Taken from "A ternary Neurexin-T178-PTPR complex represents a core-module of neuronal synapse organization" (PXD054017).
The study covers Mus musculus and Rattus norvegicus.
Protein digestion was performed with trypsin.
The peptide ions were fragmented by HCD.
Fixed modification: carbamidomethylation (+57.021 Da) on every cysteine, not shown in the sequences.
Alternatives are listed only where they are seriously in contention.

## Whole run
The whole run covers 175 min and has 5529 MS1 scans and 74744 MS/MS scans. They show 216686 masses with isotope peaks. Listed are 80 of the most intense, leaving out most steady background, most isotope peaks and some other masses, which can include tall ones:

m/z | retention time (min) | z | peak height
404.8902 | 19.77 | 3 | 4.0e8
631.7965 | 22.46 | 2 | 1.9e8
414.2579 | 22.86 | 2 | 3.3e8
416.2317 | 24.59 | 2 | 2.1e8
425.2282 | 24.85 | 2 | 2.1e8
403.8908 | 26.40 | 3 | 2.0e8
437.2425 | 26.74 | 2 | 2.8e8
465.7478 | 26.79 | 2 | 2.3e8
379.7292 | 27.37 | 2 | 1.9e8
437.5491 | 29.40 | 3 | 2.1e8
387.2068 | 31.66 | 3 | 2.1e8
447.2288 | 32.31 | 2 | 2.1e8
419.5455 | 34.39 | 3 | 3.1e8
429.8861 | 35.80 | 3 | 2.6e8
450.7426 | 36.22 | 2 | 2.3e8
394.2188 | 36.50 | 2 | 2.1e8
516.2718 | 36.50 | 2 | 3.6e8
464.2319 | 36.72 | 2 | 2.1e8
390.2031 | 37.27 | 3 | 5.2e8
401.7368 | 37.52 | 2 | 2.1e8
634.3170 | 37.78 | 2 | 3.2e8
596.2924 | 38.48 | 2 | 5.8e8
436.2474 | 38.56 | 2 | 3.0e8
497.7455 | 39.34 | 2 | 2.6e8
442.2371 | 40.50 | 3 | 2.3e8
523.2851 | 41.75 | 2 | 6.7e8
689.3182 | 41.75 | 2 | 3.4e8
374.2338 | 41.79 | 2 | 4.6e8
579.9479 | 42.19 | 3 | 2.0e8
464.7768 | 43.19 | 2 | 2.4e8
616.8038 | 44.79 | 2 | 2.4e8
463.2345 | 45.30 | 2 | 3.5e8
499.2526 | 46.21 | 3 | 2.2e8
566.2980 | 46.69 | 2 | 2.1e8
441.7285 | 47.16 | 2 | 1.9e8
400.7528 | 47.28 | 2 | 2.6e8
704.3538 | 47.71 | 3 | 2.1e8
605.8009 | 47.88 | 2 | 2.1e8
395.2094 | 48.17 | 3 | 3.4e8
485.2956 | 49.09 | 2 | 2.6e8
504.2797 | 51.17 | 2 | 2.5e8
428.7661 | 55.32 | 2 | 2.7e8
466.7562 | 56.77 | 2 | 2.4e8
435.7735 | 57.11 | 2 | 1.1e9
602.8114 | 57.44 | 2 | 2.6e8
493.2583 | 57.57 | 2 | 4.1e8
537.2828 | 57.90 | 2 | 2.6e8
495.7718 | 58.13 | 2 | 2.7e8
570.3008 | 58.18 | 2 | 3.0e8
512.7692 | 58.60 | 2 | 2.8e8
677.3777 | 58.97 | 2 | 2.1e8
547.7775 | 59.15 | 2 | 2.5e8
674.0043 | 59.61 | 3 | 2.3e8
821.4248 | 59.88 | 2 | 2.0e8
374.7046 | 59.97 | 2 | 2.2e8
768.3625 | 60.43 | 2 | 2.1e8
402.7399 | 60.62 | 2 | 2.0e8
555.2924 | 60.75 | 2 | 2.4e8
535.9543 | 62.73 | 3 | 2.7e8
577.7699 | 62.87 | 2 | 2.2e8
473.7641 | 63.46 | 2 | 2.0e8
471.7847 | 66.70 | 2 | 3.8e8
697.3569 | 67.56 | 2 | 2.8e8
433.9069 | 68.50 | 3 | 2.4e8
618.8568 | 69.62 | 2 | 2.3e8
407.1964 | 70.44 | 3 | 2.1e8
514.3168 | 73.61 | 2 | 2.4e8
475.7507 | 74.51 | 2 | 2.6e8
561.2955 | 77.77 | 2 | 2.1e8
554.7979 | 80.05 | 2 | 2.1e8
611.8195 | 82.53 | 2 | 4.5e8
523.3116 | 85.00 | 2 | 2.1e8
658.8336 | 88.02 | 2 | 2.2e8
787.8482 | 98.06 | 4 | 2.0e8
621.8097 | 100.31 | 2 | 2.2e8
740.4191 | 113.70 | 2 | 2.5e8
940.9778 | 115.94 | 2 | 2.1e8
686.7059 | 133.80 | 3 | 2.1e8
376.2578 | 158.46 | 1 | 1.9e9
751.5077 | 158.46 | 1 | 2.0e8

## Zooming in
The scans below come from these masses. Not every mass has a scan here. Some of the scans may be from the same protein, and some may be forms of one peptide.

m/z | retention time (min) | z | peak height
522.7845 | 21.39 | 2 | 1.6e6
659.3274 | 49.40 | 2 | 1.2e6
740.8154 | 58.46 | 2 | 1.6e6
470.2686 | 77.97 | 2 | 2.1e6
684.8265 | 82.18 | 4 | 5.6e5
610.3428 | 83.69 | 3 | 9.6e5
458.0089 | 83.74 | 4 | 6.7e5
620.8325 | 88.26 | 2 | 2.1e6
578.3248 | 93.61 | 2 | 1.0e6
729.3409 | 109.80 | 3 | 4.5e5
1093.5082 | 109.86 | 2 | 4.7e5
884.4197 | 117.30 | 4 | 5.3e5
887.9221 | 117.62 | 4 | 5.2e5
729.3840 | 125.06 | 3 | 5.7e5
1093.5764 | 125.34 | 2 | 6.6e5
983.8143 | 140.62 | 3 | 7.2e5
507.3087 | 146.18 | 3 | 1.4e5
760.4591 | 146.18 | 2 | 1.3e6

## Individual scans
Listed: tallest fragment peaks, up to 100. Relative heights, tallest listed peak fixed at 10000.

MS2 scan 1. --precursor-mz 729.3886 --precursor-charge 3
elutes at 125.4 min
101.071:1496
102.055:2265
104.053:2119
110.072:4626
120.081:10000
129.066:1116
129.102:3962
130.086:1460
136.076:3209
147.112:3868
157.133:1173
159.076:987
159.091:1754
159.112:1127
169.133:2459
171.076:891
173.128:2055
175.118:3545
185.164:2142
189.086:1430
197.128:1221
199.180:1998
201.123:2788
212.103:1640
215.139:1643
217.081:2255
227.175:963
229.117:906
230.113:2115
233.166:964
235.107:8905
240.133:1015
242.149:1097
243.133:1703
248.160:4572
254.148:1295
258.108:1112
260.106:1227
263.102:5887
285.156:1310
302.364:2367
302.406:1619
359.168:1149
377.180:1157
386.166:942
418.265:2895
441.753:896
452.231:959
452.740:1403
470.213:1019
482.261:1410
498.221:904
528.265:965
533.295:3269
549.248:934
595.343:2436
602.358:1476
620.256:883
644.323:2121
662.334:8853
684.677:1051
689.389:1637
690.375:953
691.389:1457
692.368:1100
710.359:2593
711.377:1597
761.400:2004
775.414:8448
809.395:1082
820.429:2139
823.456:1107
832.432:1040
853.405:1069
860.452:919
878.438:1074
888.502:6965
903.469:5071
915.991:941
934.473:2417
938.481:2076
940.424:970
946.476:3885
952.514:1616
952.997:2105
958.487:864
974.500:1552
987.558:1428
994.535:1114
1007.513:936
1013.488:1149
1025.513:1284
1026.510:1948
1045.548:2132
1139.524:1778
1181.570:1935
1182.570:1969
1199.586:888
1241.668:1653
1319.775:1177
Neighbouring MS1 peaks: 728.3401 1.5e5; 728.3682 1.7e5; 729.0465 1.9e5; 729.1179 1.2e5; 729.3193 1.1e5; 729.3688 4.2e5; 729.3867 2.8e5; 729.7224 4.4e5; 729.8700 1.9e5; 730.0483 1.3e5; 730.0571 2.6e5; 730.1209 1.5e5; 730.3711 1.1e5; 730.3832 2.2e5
Ions assigned: y1 (147.112); y2 (248.160); y4 (418.265); y5 (533.295); y6 (662.334); y7 (775.414); y8 (888.502); y19+++ (692.368); b2 (240.133); b4 (482.261); b5 (595.343); b7 (823.456); b8 (938.481); b9 (1025.513); b11 (1199.586); y1-H2O (129.102); y1-NH3 (130.086); y4-NH3++ (201.123); y6-H2O (644.323); b9-H2O (1007.513); b11-H2O (1181.570); Imm-Q (101.071); Imm-E (102.055); b11-H2O isotope (1182.570)
Possible peptides:
1. [Gln->pyro-Glu]-QKELLDIDSSSVILEDGITK (prob. 0.99)
Source protein: Plexin-C1 (Plxnc1, Q9QZC2)

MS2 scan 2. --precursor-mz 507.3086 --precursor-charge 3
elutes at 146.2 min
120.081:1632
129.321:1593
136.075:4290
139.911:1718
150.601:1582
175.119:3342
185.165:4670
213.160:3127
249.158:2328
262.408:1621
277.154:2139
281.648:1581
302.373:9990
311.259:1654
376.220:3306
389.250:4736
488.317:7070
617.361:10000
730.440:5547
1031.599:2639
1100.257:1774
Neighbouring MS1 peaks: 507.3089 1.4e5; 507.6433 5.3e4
Ions assigned: y1 (175.119); y3 (389.250); y4 (488.317); y5 (617.361); y6 (730.440); y9 (1031.599); b2 (213.160); b3 (376.220); a2 (185.165); internal YL-CO (249.158); internal YL (277.154); Imm-Y (136.075)
Possible peptides:
1. LVYLTSILEVLTR (prob. 0.99)
Source protein: Plexin-C1 (Plxnc1, Q9QZC2)

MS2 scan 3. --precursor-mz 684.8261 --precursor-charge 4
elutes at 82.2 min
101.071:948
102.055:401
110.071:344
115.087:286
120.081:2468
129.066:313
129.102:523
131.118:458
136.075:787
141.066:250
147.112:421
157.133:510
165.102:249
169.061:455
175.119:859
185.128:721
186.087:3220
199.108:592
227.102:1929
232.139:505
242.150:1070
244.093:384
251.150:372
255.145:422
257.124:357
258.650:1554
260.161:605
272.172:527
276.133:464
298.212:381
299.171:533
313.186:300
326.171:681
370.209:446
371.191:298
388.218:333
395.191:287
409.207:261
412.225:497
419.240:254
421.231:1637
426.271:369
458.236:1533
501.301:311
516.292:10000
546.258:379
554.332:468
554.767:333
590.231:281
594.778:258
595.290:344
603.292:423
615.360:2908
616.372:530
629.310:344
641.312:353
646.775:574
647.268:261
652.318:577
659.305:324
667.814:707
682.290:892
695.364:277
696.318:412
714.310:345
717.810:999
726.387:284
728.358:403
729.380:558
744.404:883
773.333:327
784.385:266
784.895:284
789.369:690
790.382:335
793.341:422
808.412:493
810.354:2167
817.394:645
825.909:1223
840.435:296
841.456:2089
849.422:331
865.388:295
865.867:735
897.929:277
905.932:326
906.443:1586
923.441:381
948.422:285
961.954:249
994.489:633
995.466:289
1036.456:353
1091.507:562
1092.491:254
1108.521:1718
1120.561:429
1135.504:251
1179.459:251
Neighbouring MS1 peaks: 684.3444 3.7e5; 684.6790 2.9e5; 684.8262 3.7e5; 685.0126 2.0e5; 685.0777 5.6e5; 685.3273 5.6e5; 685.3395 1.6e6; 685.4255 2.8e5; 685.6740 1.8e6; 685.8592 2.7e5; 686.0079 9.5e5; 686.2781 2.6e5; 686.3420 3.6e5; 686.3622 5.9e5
Ions assigned: y1 (175.119); y2 (232.139); y4 (458.236); y5 (595.290); y6 (652.318); y7 (789.369); y7++ (395.191); y10 (1179.459); y10++ (590.231); y11++ (646.775); y12++ (682.290); y13++ (717.810); y15++ (810.354); b2 (185.128); b3 (313.186); b7 (729.380); y14-NH3++ (773.333); y16-H2O++ (865.388); y16-NH3++ (865.867); y18-H2O++ (995.466); a2 (157.133); internal GQA (257.124); internal AALD (371.191); Imm-Q (101.071); Imm-E (102.055); Imm-H (110.071); Imm-F (120.081); y11++ isotope (647.268); y7 isotope (790.382)
Possible peptides:
1. IAQSTEVLFQGQAALDCDHGHPEGR (prob. 0.99)
Source protein: Plexin-C1 (Plxnc1, Q9QZC2)

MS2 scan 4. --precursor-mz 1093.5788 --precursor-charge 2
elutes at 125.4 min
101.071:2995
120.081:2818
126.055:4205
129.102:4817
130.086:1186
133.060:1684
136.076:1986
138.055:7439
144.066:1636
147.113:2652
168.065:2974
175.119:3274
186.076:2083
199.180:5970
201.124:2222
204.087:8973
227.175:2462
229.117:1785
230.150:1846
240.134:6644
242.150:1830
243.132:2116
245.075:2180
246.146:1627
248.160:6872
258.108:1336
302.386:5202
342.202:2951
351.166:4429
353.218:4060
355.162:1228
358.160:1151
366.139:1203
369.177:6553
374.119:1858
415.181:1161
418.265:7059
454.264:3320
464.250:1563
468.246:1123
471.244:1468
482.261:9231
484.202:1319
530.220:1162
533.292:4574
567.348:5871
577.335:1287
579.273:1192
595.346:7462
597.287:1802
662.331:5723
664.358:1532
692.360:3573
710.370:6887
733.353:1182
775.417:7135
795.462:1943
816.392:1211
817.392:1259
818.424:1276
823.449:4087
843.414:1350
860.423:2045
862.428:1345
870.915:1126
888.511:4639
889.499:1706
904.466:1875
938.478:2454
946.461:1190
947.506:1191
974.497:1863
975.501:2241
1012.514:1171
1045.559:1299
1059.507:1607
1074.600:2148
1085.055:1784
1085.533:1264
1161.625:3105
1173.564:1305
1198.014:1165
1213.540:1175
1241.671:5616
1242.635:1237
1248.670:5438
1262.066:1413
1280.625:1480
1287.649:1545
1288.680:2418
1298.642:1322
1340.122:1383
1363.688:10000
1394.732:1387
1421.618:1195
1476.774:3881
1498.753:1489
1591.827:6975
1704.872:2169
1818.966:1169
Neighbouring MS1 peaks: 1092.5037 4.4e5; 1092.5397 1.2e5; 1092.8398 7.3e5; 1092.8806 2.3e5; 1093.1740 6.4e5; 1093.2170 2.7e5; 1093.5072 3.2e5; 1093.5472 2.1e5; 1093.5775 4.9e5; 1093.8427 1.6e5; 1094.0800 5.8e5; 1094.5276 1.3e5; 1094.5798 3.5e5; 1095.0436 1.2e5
Same neutral mass as scan 1, at another charge and at about the same time. Recurring here: that scan's b8, y1, y2, y4, y5, y6, y7 and y8.
Ions assigned: y1 (147.113); y2 (248.160); y4 (418.265); y5 (533.292); y6 (662.331); y7 (775.417); y8 (888.511); y10 (1074.600); y11 (1161.625); y12 (1248.670); y13 (1363.688); y14 (1476.774); y15 (1591.827); y16 (1704.872); b2 (240.134); b3 (369.177); b4 (482.261); b5 (595.346); b6 (710.370); b7 (823.449); b8 (938.478); b12 (1298.642); y1-H2O (129.102); y1-NH3 (130.086); y2-H2O (230.150); b3-H2O (351.166); b4-H2O (464.250); b5-H2O (577.335); b6-H2O (692.360); b12-H2O (1280.625); b15-H2O++ (818.424); b17-H2O++ (904.466); a4 (454.264); a5 (567.348); a7 (795.462); precursor-NH3++ (1085.055); internal LD-CO (201.124); internal LD (229.117); internal EL (243.132); internal ED (245.075); internal LED (358.160); internal LEDG (415.181); Imm-Q (101.071); y8 isotope (889.499)
Possible peptides:
1. [Gln->pyro-Glu]-QKELLDIDSSSVILEDGITK (prob. 0.99)
Source protein: Plexin-C1 (Plxnc1, Q9QZC2)
Likely co-fragmented peptide: IIDEEGVESINDMFHENAMLQTENNNLR/3 at m/z 1092.50, with y1 (175.119); b2 (227.175); b3 (342.202); b4 (471.244); y7 (860.423); b10 (1085.533)

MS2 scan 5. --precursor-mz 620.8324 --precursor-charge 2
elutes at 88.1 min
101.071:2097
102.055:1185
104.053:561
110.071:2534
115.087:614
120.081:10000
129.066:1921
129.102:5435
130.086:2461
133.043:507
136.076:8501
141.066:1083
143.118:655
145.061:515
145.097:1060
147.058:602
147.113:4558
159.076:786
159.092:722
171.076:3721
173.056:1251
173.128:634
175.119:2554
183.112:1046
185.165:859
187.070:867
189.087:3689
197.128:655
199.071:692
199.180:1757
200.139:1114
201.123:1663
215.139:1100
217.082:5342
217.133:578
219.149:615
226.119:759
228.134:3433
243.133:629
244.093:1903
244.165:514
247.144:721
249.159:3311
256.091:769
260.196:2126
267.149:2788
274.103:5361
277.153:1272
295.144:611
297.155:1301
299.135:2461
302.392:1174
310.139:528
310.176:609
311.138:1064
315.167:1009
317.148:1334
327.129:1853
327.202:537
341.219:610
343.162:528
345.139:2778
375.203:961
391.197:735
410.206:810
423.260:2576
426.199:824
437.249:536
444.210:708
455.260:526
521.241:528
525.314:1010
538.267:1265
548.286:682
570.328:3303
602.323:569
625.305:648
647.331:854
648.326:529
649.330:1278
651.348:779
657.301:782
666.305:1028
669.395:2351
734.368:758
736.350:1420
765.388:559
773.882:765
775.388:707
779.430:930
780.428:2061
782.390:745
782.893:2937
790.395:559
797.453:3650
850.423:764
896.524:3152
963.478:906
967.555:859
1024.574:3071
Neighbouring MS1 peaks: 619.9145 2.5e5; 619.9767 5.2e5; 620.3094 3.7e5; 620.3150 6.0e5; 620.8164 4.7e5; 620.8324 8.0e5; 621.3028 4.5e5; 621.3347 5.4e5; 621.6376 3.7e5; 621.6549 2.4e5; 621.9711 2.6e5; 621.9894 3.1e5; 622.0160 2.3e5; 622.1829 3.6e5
Ions assigned: y1 (147.113); y2 (260.196); y3 (423.260); y4 (570.328); y5 (669.395); y6 (797.453); y7 (896.524); y8 (967.555); y9 (1024.574); b2 (217.082); b3 (274.103); b4 (345.139); b5 (444.210); y1-H2O (129.102); y1-NH3 (130.086); y6-NH3 (780.428); b2-H2O (199.071); b3-H2O (256.091); b4-H2O (327.129); b5-H2O (426.199); a2 (189.087); a4 (317.148); internal GA (129.066); internal DG-CO (145.061); internal DG (173.056); internal VQ-CO (200.139); internal VF-CO (219.149); internal VQ (228.134); internal DGA (244.093); internal VF (247.144); internal YI-CO (249.159); internal YI (277.153); internal FY (311.138); internal VQV (327.202); internal DGAV (343.162); internal QVF (375.203); internal VFY (410.206); internal QVFY (538.267); Imm-Q (101.071); Imm-F (120.081); Imm-Y (136.076)
Possible peptides:
1. TDGAVQVFYIK (prob. 0.99)
Source protein: Plexin-C1 (Plxnc1, Q9QZC2)

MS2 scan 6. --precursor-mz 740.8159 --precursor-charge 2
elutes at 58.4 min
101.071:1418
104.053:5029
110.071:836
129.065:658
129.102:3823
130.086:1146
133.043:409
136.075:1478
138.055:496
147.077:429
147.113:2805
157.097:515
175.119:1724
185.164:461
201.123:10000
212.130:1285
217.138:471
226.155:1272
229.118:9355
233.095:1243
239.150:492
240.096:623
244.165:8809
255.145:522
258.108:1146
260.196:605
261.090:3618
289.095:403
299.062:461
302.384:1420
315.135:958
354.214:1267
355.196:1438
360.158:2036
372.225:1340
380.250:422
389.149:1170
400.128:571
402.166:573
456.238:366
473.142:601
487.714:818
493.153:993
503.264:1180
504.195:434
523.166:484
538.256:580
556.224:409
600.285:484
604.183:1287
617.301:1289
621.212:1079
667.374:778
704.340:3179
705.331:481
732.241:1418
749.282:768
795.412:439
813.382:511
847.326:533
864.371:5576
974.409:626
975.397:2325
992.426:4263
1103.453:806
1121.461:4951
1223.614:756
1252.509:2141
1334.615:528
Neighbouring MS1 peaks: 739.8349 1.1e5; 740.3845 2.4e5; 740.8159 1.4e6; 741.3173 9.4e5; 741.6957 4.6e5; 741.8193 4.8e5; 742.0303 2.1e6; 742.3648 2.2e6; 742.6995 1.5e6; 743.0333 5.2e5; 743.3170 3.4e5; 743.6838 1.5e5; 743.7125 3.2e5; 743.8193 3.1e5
Ions assigned: y1 (147.113); y2 (244.165); y3 (372.225); y4 (503.264); y5 (617.301); y6 (704.340); y7 (864.371); y8 (992.426); y9 (1121.461); y10 (1252.509); b2 (229.118); b3 (360.158); y1-H2O (129.102); y1-NH3 (130.086); y2-H2O (226.155); y3-H2O (354.214); y3-NH3 (355.196); y5-NH3 (600.285); y8-H2O (974.409); y8-NH3 (975.397); y8-H2O++ (487.714); y9-H2O (1103.453); a2 (201.123); internal ME-CO (233.095); internal EQ-H2O (240.096); internal EQ (258.108); internal ME (261.090); internal QC (289.095); internal MEQ (389.149); internal CSNM (493.153); Imm-Q (101.071); Imm-M (104.053); Imm-C(cam) (133.043)
Possible peptides:
1. DLMEQCSNMQPK (prob. 0.99)
Source protein: Plexin-C1 (Plxnc1, Q9QZC2)

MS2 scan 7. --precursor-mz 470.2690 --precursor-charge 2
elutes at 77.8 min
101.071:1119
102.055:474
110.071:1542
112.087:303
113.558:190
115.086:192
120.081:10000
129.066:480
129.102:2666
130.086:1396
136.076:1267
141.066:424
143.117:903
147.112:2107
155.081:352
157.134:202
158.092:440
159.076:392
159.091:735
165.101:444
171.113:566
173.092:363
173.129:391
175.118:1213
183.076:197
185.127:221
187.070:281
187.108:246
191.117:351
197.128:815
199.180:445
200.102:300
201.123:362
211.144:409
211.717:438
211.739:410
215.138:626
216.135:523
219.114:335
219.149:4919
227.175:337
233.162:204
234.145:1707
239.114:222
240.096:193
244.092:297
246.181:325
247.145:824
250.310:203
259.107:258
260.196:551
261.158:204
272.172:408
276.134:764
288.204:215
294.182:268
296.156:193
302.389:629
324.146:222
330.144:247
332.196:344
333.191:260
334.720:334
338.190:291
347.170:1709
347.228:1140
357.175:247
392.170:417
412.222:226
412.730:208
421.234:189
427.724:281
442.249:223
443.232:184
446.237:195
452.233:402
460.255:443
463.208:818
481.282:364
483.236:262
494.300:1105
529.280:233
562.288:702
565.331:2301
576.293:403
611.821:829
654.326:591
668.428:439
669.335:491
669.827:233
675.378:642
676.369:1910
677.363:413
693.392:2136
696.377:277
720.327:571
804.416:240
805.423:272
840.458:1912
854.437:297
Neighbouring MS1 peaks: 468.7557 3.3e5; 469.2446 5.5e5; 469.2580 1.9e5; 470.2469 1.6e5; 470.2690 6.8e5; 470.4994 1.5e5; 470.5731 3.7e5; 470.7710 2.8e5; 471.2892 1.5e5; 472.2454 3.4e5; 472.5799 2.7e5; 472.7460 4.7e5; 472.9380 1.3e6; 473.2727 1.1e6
Ions assigned: y1 (147.112); y2 (234.145); y3 (347.228); y4 (494.300); y5 (565.331); y6 (693.392); y7 (840.458); b2 (247.145); b4 (446.237); y1-H2O (129.102); y1-NH3 (130.086); y2-H2O (216.135); y6-H2O (675.378); y6-NH3 (676.369); y6-H2O++ (338.190); y7-NH3++ (412.222); a2 (219.149); internal LS-CO (173.129); internal AF-CO (191.117); internal QA (200.102); internal LS (201.123); internal AF (219.114); internal FL-CO (233.162); internal FL (261.158); internal FQ (276.134); internal AFL (332.196); internal FQA (347.170); internal QAFL (460.255); Imm-Q (101.071); Imm-F (120.081); y7-NH3++ isotope (412.730); y6-NH3 isotope (677.363)
Possible peptides:
1. VFQAFLSK (prob. 0.99)
Source protein: Plexin-C1 (Plxnc1, Q9QZC2)

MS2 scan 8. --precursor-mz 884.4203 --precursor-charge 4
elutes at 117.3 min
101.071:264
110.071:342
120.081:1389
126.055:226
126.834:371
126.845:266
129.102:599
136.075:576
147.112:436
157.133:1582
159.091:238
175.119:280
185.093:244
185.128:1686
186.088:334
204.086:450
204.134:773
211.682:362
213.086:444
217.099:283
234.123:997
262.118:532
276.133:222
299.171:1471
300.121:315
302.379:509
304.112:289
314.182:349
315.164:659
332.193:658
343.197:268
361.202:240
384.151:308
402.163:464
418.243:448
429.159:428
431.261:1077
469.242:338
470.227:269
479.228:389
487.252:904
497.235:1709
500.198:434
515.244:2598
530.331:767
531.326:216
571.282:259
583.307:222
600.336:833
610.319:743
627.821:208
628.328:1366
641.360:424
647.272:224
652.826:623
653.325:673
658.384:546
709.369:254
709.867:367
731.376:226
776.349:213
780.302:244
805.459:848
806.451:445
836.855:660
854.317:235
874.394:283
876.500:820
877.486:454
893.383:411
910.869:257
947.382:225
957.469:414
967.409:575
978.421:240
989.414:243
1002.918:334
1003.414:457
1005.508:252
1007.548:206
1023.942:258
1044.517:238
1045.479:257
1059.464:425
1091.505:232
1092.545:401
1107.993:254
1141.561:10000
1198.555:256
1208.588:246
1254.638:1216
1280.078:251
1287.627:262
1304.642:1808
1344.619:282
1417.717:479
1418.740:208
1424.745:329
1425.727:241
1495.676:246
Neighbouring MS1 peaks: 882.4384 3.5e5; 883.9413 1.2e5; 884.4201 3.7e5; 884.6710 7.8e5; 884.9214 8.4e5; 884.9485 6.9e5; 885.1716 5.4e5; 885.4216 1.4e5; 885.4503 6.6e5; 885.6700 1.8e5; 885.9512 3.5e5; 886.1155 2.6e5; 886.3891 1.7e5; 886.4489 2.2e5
Ions assigned: y1 (147.112); y2 (204.134); y3 (332.193); y4 (431.261); y5 (530.331); y6 (658.384); y7 (805.459); y8 (876.500); y12 (1304.642); y12++ (652.826); y13 (1417.717); y13++ (709.369); b2 (185.128); b3 (299.171); b17++ (1002.918); b18++ (1059.464); y1-H2O (129.102); y3-H2O (314.182); y3-NH3 (315.164); y6-NH3 (641.360); y12-NH3 (1287.627); a2 (157.133); internal PDS (300.121); internal TSD (304.112); internal PDSE (429.159); internal PDSEA (500.198); internal PDSEAF (647.272); Imm-Q (101.071); Imm-H (110.071); Imm-F (120.081); Imm-Y (136.075); y5 isotope (531.326); y12++ isotope (653.325); y13++ isotope (709.867); y7 isotope (806.451); b17++ isotope (1003.414); y13 isotope (1418.740)
Possible peptides:
1. IANFTSDVEYSDDHCHLILPDSEAFQVVQGK (prob. 0.99)
Source protein: Plexin-C1 (Plxnc1, Q9QZC2)

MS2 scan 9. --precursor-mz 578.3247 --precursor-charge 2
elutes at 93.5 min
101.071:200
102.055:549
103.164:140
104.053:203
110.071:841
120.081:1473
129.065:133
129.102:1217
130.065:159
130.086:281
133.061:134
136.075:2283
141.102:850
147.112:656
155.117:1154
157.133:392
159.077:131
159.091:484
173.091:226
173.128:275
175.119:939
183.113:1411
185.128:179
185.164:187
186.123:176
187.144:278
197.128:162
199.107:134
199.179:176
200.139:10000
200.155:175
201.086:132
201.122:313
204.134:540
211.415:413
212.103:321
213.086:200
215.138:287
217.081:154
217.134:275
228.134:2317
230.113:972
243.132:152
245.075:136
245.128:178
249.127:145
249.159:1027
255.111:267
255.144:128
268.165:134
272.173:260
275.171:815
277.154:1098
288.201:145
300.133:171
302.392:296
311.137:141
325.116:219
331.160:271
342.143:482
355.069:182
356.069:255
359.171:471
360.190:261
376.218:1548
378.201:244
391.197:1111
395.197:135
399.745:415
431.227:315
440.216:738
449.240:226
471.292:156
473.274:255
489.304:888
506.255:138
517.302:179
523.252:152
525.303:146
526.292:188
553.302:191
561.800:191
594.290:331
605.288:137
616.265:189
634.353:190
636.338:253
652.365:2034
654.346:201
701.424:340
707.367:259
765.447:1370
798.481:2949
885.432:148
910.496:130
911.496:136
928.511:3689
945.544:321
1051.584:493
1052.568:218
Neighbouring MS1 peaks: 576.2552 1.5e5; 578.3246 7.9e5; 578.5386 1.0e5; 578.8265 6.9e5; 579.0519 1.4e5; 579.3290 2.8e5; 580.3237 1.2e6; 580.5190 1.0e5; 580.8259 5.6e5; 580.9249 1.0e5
Ions assigned: y1 (147.112); y2 (204.134); y3 (275.171); y4 (376.218); y5 (489.304); y6 (652.365); y7 (765.447); y8 (928.511); b2 (228.134); b3 (391.197); y1-H2O (129.102); y1-NH3 (130.086); y2-H2O (186.123); y5-H2O (471.292); y6-H2O (634.353); y8-H2O (910.496); a2 (200.139); internal AG-CO (101.071); internal AG (129.065); internal TA (173.091); internal LT-CO (187.144); internal LT-H2O (197.128); internal TAG-H2O (212.103); internal LT (215.138); internal TAG (230.113); internal IY-CO (249.159); internal IY (277.154); internal YLT-H2O (360.190); internal YLT (378.201); internal YIY (440.216); internal YLTA (449.240); internal IYIY (553.302); Imm-Y (136.075); y8-H2O isotope (911.496)
Possible peptides:
1. NIYIYLTAGK (prob. 0.99)
Source protein: Plexin-C1 (Plxnc1, Q9QZC2)

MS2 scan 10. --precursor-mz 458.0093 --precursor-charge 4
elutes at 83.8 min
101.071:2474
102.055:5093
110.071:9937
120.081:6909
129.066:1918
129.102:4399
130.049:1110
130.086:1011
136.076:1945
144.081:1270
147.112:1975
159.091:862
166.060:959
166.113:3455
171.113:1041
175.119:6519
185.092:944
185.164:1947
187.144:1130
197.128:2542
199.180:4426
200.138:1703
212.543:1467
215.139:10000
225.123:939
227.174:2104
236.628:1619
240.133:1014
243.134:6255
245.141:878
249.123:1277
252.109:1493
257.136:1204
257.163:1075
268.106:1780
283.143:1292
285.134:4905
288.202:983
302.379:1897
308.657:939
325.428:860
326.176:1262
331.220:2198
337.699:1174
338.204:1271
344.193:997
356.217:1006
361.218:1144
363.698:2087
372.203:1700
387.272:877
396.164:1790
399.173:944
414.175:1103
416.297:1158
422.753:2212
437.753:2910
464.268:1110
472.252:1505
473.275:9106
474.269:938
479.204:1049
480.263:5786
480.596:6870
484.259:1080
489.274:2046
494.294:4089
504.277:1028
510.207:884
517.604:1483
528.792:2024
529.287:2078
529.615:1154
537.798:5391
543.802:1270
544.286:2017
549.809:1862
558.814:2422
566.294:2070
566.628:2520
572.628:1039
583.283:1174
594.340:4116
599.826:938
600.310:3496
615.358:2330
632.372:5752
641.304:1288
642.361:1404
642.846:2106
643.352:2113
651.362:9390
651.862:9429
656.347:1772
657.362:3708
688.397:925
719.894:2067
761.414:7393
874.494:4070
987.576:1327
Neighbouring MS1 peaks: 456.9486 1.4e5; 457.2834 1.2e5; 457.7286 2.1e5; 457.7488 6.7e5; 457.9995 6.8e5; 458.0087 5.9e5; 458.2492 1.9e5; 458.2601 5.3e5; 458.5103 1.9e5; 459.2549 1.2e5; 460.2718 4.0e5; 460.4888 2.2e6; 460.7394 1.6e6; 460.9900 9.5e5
Ions assigned: y1 (147.112); y3 (416.297); y5 (632.372); y6 (761.414); y7 (874.494); y7++ (437.753); y8 (987.576); y8++ (494.294); y9++ (558.814); y10++ (615.358); b2 (257.163); b3 (344.193); b4 (472.252); b4++ (236.628); b5 (600.310); b11++ (642.846); y1-H2O (129.102); y1-NH3 (130.086); y3-NH3++ (200.138); y6-H2O++ (372.203); y9-H2O++ (549.809); b2-NH3 (240.133); b2-H2O++ (120.081); b3-H2O (326.176); b5-NH3 (583.283); internal LEL-H2O (338.204); internal LEL (356.217); Imm-Q (101.071); Imm-E (102.055); b11++ isotope (643.352)
Possible peptides:
1. KQSQQLELLESELRK (prob. 0.99)
Source protein: Plexin-C1 (Plxnc1, Q9QZC2)

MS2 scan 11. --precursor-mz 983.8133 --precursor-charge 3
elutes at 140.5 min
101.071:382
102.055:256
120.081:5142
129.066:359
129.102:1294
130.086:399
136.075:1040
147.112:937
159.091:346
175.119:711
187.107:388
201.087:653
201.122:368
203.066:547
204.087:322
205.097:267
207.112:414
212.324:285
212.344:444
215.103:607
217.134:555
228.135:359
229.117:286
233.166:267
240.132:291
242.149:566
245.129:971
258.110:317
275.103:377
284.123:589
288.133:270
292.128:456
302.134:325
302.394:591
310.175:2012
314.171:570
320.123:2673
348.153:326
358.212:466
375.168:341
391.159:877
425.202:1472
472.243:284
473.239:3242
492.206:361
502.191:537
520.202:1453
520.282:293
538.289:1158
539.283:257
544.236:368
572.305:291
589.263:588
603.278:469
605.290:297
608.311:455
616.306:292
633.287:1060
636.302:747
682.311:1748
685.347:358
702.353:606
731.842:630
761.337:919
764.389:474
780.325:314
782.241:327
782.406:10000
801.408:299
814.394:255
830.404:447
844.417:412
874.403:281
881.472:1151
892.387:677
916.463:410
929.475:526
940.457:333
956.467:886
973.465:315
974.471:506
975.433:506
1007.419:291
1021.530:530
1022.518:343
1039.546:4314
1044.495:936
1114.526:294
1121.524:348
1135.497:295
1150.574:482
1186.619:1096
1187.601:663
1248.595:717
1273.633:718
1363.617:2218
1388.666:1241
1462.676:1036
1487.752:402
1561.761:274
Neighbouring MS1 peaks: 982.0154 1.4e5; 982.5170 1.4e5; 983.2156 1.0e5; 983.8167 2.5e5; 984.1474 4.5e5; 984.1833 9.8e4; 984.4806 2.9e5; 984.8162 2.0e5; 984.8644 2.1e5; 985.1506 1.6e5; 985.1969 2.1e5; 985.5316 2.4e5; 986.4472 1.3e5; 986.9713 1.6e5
Ions assigned: y1 (147.112); y2 (310.175); y3 (425.202); y4 (538.289); y5 (685.347); y6 (782.406); y7 (881.472); y9 (1039.546); y9++ (520.282); y10 (1186.619); y11 (1273.633); y12 (1388.666); y13 (1487.752); b3 (320.123); b4 (391.159); b5 (520.202); b6 (633.287); b7 (761.337); b8 (892.387); b9 (1007.419); b10 (1135.497); b11 (1248.595); b12 (1363.617); b12++ (682.311); b13 (1462.676); b13++ (731.842); b14 (1561.761); y1-H2O (129.102); y1-NH3 (130.086); y6-H2O (764.389); y9-H2O (1021.530); y9-NH3 (1022.518); y20-NH3++ (1150.574); b5-H2O (502.191); b18-H2O++ (975.433); a3 (292.128); a5 (492.206); a6 (605.290); internal DV-CO (187.107); internal AE (201.087); internal TV (201.122); internal DS (203.066); internal GF (205.097); internal DV (215.103); internal PF-CO (217.134); internal LD (229.117); internal LQ (242.149); internal PF (245.129); internal VDS-H2O (284.123); internal VDS (302.134); internal AEL (314.171); internal FAE (348.153); internal PFL (358.212); internal MDK (375.168); internal DKLD (472.243); internal PFLD (473.239); internal PFLDY (636.302); Imm-Q (101.071); Imm-E (102.055); Imm-F (120.081); Imm-Y (136.075)
Possible peptides:
1. DGFAELQMDKLDVVDSFGTVPFLDYK (prob. 0.99)
Source protein: Plexin-C1 (Plxnc1, Q9QZC2)

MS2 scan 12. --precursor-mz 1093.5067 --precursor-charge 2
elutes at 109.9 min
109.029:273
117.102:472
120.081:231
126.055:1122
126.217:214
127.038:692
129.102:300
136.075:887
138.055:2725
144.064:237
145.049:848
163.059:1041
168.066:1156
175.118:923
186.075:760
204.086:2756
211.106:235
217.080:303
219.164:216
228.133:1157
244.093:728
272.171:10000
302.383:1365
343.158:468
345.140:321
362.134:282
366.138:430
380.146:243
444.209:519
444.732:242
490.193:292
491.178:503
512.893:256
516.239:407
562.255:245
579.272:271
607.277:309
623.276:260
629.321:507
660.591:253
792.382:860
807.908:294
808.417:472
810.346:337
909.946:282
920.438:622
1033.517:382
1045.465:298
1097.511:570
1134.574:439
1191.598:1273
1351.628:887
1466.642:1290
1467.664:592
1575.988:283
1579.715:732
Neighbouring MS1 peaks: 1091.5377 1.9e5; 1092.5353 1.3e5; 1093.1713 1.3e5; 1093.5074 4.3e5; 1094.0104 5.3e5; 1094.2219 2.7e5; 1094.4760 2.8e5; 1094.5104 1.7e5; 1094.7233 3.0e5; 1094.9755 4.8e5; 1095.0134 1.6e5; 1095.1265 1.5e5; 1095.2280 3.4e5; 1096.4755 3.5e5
Ions assigned: y1 (175.118); y2 (272.171); y4 (516.239); y5 (629.321); y6 (792.382); y7 (920.438); y8 (1033.517); y9 (1134.574); y10 (1191.598); y11 (1351.628); y12 (1466.642); y13 (1579.715); b2 (228.133); b3 (343.158); b4 (444.209); b5 (607.277); b2-NH3 (211.106); a5 (579.272); internal DT (217.080); internal QD (244.093); internal QDT (345.140); internal DTY-H2O (362.134); internal DTY (380.146); Imm-Y (136.075); y12 isotope (1467.664)
Possible peptides:
1. VQDTYLDCGTLQYLEDPR (prob. 0.99)
Source protein: Plexin-C1 (Plxnc1, Q9QZC2)

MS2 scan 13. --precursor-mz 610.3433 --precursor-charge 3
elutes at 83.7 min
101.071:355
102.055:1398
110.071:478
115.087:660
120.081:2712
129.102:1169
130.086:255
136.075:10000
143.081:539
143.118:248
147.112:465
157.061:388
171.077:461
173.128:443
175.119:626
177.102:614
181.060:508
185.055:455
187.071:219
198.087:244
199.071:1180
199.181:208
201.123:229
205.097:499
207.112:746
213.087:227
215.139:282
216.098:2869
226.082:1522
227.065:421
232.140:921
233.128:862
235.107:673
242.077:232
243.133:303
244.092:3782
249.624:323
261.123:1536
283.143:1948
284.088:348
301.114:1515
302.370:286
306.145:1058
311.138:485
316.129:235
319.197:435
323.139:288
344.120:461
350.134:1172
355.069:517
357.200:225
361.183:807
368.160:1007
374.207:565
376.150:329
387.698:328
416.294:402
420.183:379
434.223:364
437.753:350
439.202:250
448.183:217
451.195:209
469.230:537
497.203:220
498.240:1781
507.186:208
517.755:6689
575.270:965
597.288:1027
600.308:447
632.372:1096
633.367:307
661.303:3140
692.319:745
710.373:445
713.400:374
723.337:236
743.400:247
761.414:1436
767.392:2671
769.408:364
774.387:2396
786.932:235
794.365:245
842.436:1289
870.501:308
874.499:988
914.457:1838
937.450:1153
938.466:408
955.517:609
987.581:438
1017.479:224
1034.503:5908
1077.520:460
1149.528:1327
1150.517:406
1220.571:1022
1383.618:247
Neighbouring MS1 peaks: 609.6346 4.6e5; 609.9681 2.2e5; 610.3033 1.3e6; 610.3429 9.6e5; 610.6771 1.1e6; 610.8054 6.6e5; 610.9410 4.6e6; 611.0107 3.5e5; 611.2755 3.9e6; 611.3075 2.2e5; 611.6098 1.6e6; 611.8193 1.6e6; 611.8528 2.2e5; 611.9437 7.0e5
Same neutral mass as scan 10, at another charge and at about the same time. Shared peaks include scan 10's b5, y1, y3, y5, y6, y7, y7++ and y8.
Ions assigned: y1 (147.112); y3 (416.294); y5 (632.372); y6 (761.414); y7 (874.499); y7++ (437.753); y8 (987.581); y13++ (786.932); b5 (600.308); b6 (713.400); b6++ (357.200); b7 (842.436); b8 (955.517); y1-H2O (129.102); y1-NH3 (130.086); b2-H2O++ (120.081); Imm-Q (101.071); Imm-E (102.055); y5 isotope (633.367)
Possible peptides:
1. KQSQQLELLESELRK (prob. 0.90)
Source protein: Plexin-C1 (Plxnc1, Q9QZC2)
Likely co-fragmented peptide: NEGFYADPYLYHEGR/3 at m/z 610.94, with y1 (175.119); y2 (232.140); b2 (244.092); b3 (301.114); y3 (361.183); b4 (448.183); y4 (498.240); y5 (661.303); y6 (774.387); y7 (937.450); y8 (1034.503); y9 (1149.528); y10 (1220.571); y11 (1383.618)

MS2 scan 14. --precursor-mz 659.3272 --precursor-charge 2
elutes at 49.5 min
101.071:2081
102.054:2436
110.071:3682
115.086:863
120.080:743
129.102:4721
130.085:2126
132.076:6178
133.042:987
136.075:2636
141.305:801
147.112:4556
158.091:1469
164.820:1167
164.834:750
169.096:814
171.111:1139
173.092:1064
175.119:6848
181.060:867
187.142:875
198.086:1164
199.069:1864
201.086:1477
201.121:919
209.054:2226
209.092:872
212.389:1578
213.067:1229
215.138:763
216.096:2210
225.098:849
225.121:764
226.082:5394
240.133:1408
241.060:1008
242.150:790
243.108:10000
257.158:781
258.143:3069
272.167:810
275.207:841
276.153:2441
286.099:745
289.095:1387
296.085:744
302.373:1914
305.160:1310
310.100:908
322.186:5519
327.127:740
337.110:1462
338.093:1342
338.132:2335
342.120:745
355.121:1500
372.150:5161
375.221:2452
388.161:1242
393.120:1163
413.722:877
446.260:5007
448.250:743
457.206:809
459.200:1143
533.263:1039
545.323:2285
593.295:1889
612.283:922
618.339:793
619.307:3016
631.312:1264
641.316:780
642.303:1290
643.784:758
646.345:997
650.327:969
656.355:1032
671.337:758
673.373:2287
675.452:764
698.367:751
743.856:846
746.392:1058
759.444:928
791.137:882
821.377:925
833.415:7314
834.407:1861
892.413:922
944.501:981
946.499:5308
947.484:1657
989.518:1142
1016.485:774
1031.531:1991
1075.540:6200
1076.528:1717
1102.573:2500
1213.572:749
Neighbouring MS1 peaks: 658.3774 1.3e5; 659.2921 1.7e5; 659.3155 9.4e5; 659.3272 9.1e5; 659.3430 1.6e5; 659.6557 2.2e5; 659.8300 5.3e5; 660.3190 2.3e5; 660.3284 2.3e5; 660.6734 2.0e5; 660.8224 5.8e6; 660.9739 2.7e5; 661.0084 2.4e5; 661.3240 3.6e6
Ions assigned: y1 (147.112); y2 (276.153); y3 (375.221); y4 (446.260); y5 (545.323); y7 (833.415); y8 (946.499); y9 (1075.540); b2 (243.108); b3 (372.150); y1-H2O (129.102); y1-NH3 (130.085); y2-H2O (258.143); y6-NH3 (656.355); y10-H2O++ (593.295); b2-H2O (225.098); b2-NH3 (226.082); b3-NH3 (355.121); precursor-H2O++ (650.327); internal CQV (388.161); internal CQVA (459.200); Imm-Q (101.071); Imm-E (102.054); Imm-C(cam) (133.042); y7 isotope (834.407); y9 isotope (1076.528)
Possible peptides:
1. NQELCQVAVEK (prob. 0.99)
Source protein: Plexin-C1 (Plxnc1, Q9QZC2)
Likely co-fragmented peptide: SQASGQLLAAESR/2 at m/z 659.34, with y1 (175.119); b2 (216.096); y5 (533.263); y6 (646.345); y9 (944.501); y10 (1031.531); y11 (1102.573)

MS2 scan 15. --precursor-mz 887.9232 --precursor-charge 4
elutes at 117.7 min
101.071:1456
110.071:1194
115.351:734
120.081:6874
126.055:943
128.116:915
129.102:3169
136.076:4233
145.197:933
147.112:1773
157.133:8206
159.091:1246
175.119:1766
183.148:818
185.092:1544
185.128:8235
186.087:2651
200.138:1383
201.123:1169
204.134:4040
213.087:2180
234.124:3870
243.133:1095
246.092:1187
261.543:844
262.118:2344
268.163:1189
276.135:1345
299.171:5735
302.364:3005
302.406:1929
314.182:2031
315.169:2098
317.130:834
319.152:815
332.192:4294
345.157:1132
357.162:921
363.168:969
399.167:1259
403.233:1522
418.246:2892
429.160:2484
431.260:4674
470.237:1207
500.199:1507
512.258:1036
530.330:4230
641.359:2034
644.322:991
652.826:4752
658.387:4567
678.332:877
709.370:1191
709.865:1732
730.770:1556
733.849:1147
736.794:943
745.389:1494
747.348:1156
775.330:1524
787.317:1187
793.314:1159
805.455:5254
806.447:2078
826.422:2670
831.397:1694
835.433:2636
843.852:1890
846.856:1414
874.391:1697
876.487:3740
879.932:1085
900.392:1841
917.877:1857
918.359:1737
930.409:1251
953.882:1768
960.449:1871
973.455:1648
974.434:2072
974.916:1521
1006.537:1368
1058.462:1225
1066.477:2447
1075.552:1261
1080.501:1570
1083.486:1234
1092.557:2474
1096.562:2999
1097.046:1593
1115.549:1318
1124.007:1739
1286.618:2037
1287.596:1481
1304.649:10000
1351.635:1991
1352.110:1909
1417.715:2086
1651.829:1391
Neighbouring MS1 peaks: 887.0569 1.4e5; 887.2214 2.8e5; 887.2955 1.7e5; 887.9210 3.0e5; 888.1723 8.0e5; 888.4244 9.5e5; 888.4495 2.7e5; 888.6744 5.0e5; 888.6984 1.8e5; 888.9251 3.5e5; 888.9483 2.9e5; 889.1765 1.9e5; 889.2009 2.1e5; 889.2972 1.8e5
Ions assigned: none made
Possible peptides: unidentified

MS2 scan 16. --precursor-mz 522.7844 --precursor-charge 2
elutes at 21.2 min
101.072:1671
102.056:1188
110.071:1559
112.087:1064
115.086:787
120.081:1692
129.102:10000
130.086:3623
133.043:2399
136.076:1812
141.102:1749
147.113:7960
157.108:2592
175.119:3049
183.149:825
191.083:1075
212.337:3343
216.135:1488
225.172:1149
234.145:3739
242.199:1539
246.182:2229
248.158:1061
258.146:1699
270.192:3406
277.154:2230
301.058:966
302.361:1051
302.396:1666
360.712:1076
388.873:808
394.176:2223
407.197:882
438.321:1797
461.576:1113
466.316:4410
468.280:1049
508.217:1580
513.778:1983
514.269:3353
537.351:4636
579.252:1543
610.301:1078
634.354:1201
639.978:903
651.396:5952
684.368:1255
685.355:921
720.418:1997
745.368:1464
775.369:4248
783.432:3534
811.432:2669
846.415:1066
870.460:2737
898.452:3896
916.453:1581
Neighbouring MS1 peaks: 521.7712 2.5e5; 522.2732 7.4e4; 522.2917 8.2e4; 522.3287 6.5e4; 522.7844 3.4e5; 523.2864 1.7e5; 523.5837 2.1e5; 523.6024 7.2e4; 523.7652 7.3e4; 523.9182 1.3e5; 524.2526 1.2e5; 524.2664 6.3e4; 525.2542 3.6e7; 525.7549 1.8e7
Ions assigned: y1 (147.113); y2 (234.145); y3 (394.176); y4 (508.217); y5 (579.252); y7 (775.369); b2 (270.192); b4 (466.316); b5 (537.351); b6 (651.396); b7 (811.432); b8 (898.452); y1-H2O (129.102); y1-NH3 (130.086); y2-H2O (216.135); y8-H2O (870.460); a2 (242.199); a4 (438.321); a7 (783.432); precursor-H2O++ (513.778); precursor-NH3++ (514.269); Imm-R-NH3 (112.087); Imm-C(cam) (133.043)
Possible peptides:
1. RIPVANCSK (prob. 0.99)
Source protein: Plexin-C1 (Plxnc1, Q9QZC2)

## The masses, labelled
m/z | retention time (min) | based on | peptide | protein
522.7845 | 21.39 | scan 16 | RIPVANCSK | Plxnc1
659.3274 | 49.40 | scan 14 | NQELCQVAVEK | Plxnc1
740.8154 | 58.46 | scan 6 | DLMEQCSNMQPK | Plxnc1
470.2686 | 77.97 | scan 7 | VFQAFLSK | Plxnc1
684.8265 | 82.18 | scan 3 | IAQSTEVLFQGQAALDCDHGHPEGR | Plxnc1
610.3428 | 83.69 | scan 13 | KQSQQLELLESELRK | Plxnc1
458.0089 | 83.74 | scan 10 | KQSQQLELLESELRK | Plxnc1
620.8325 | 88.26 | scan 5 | TDGAVQVFYIK | Plxnc1
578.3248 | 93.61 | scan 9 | NIYIYLTAGK | Plxnc1
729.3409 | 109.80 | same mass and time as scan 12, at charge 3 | VQDTYLDCGTLQYLEDPR | Plxnc1
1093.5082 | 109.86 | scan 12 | VQDTYLDCGTLQYLEDPR | Plxnc1
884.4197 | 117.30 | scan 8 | IANFTSDVEYSDDHCHLILPDSEAFQVVQGK | Plxnc1
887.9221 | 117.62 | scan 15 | not assigned | -
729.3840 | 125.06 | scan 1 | [Gln->pyro-Glu]-QKELLDIDSSSVILEDGITK | Plxnc1
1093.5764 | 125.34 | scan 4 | [Gln->pyro-Glu]-QKELLDIDSSSVILEDGITK | Plxnc1
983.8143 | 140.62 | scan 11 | DGFAELQMDKLDVVDSFGTVPFLDYK | Plxnc1
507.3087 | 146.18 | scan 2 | LVYLTSILEVLTR | Plxnc1
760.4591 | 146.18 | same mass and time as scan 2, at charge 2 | LVYLTSILEVLTR | Plxnc1

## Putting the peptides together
- Scans 1, 2, 3, 4, 5, 6, 7, 8, 9, 10, 11, 12, 13, 14 and 16: 13 peptides of Plexin-C1 (Plxnc1, Q9QZC2). These scans cover residues 267-291, 436-445, 449-457, 629-639, 657-667, 834-851, 982-996, 1000-1025, 1105-1129, 1243-1250, 1272-1291 and 1312-1342 of its 1574 residues.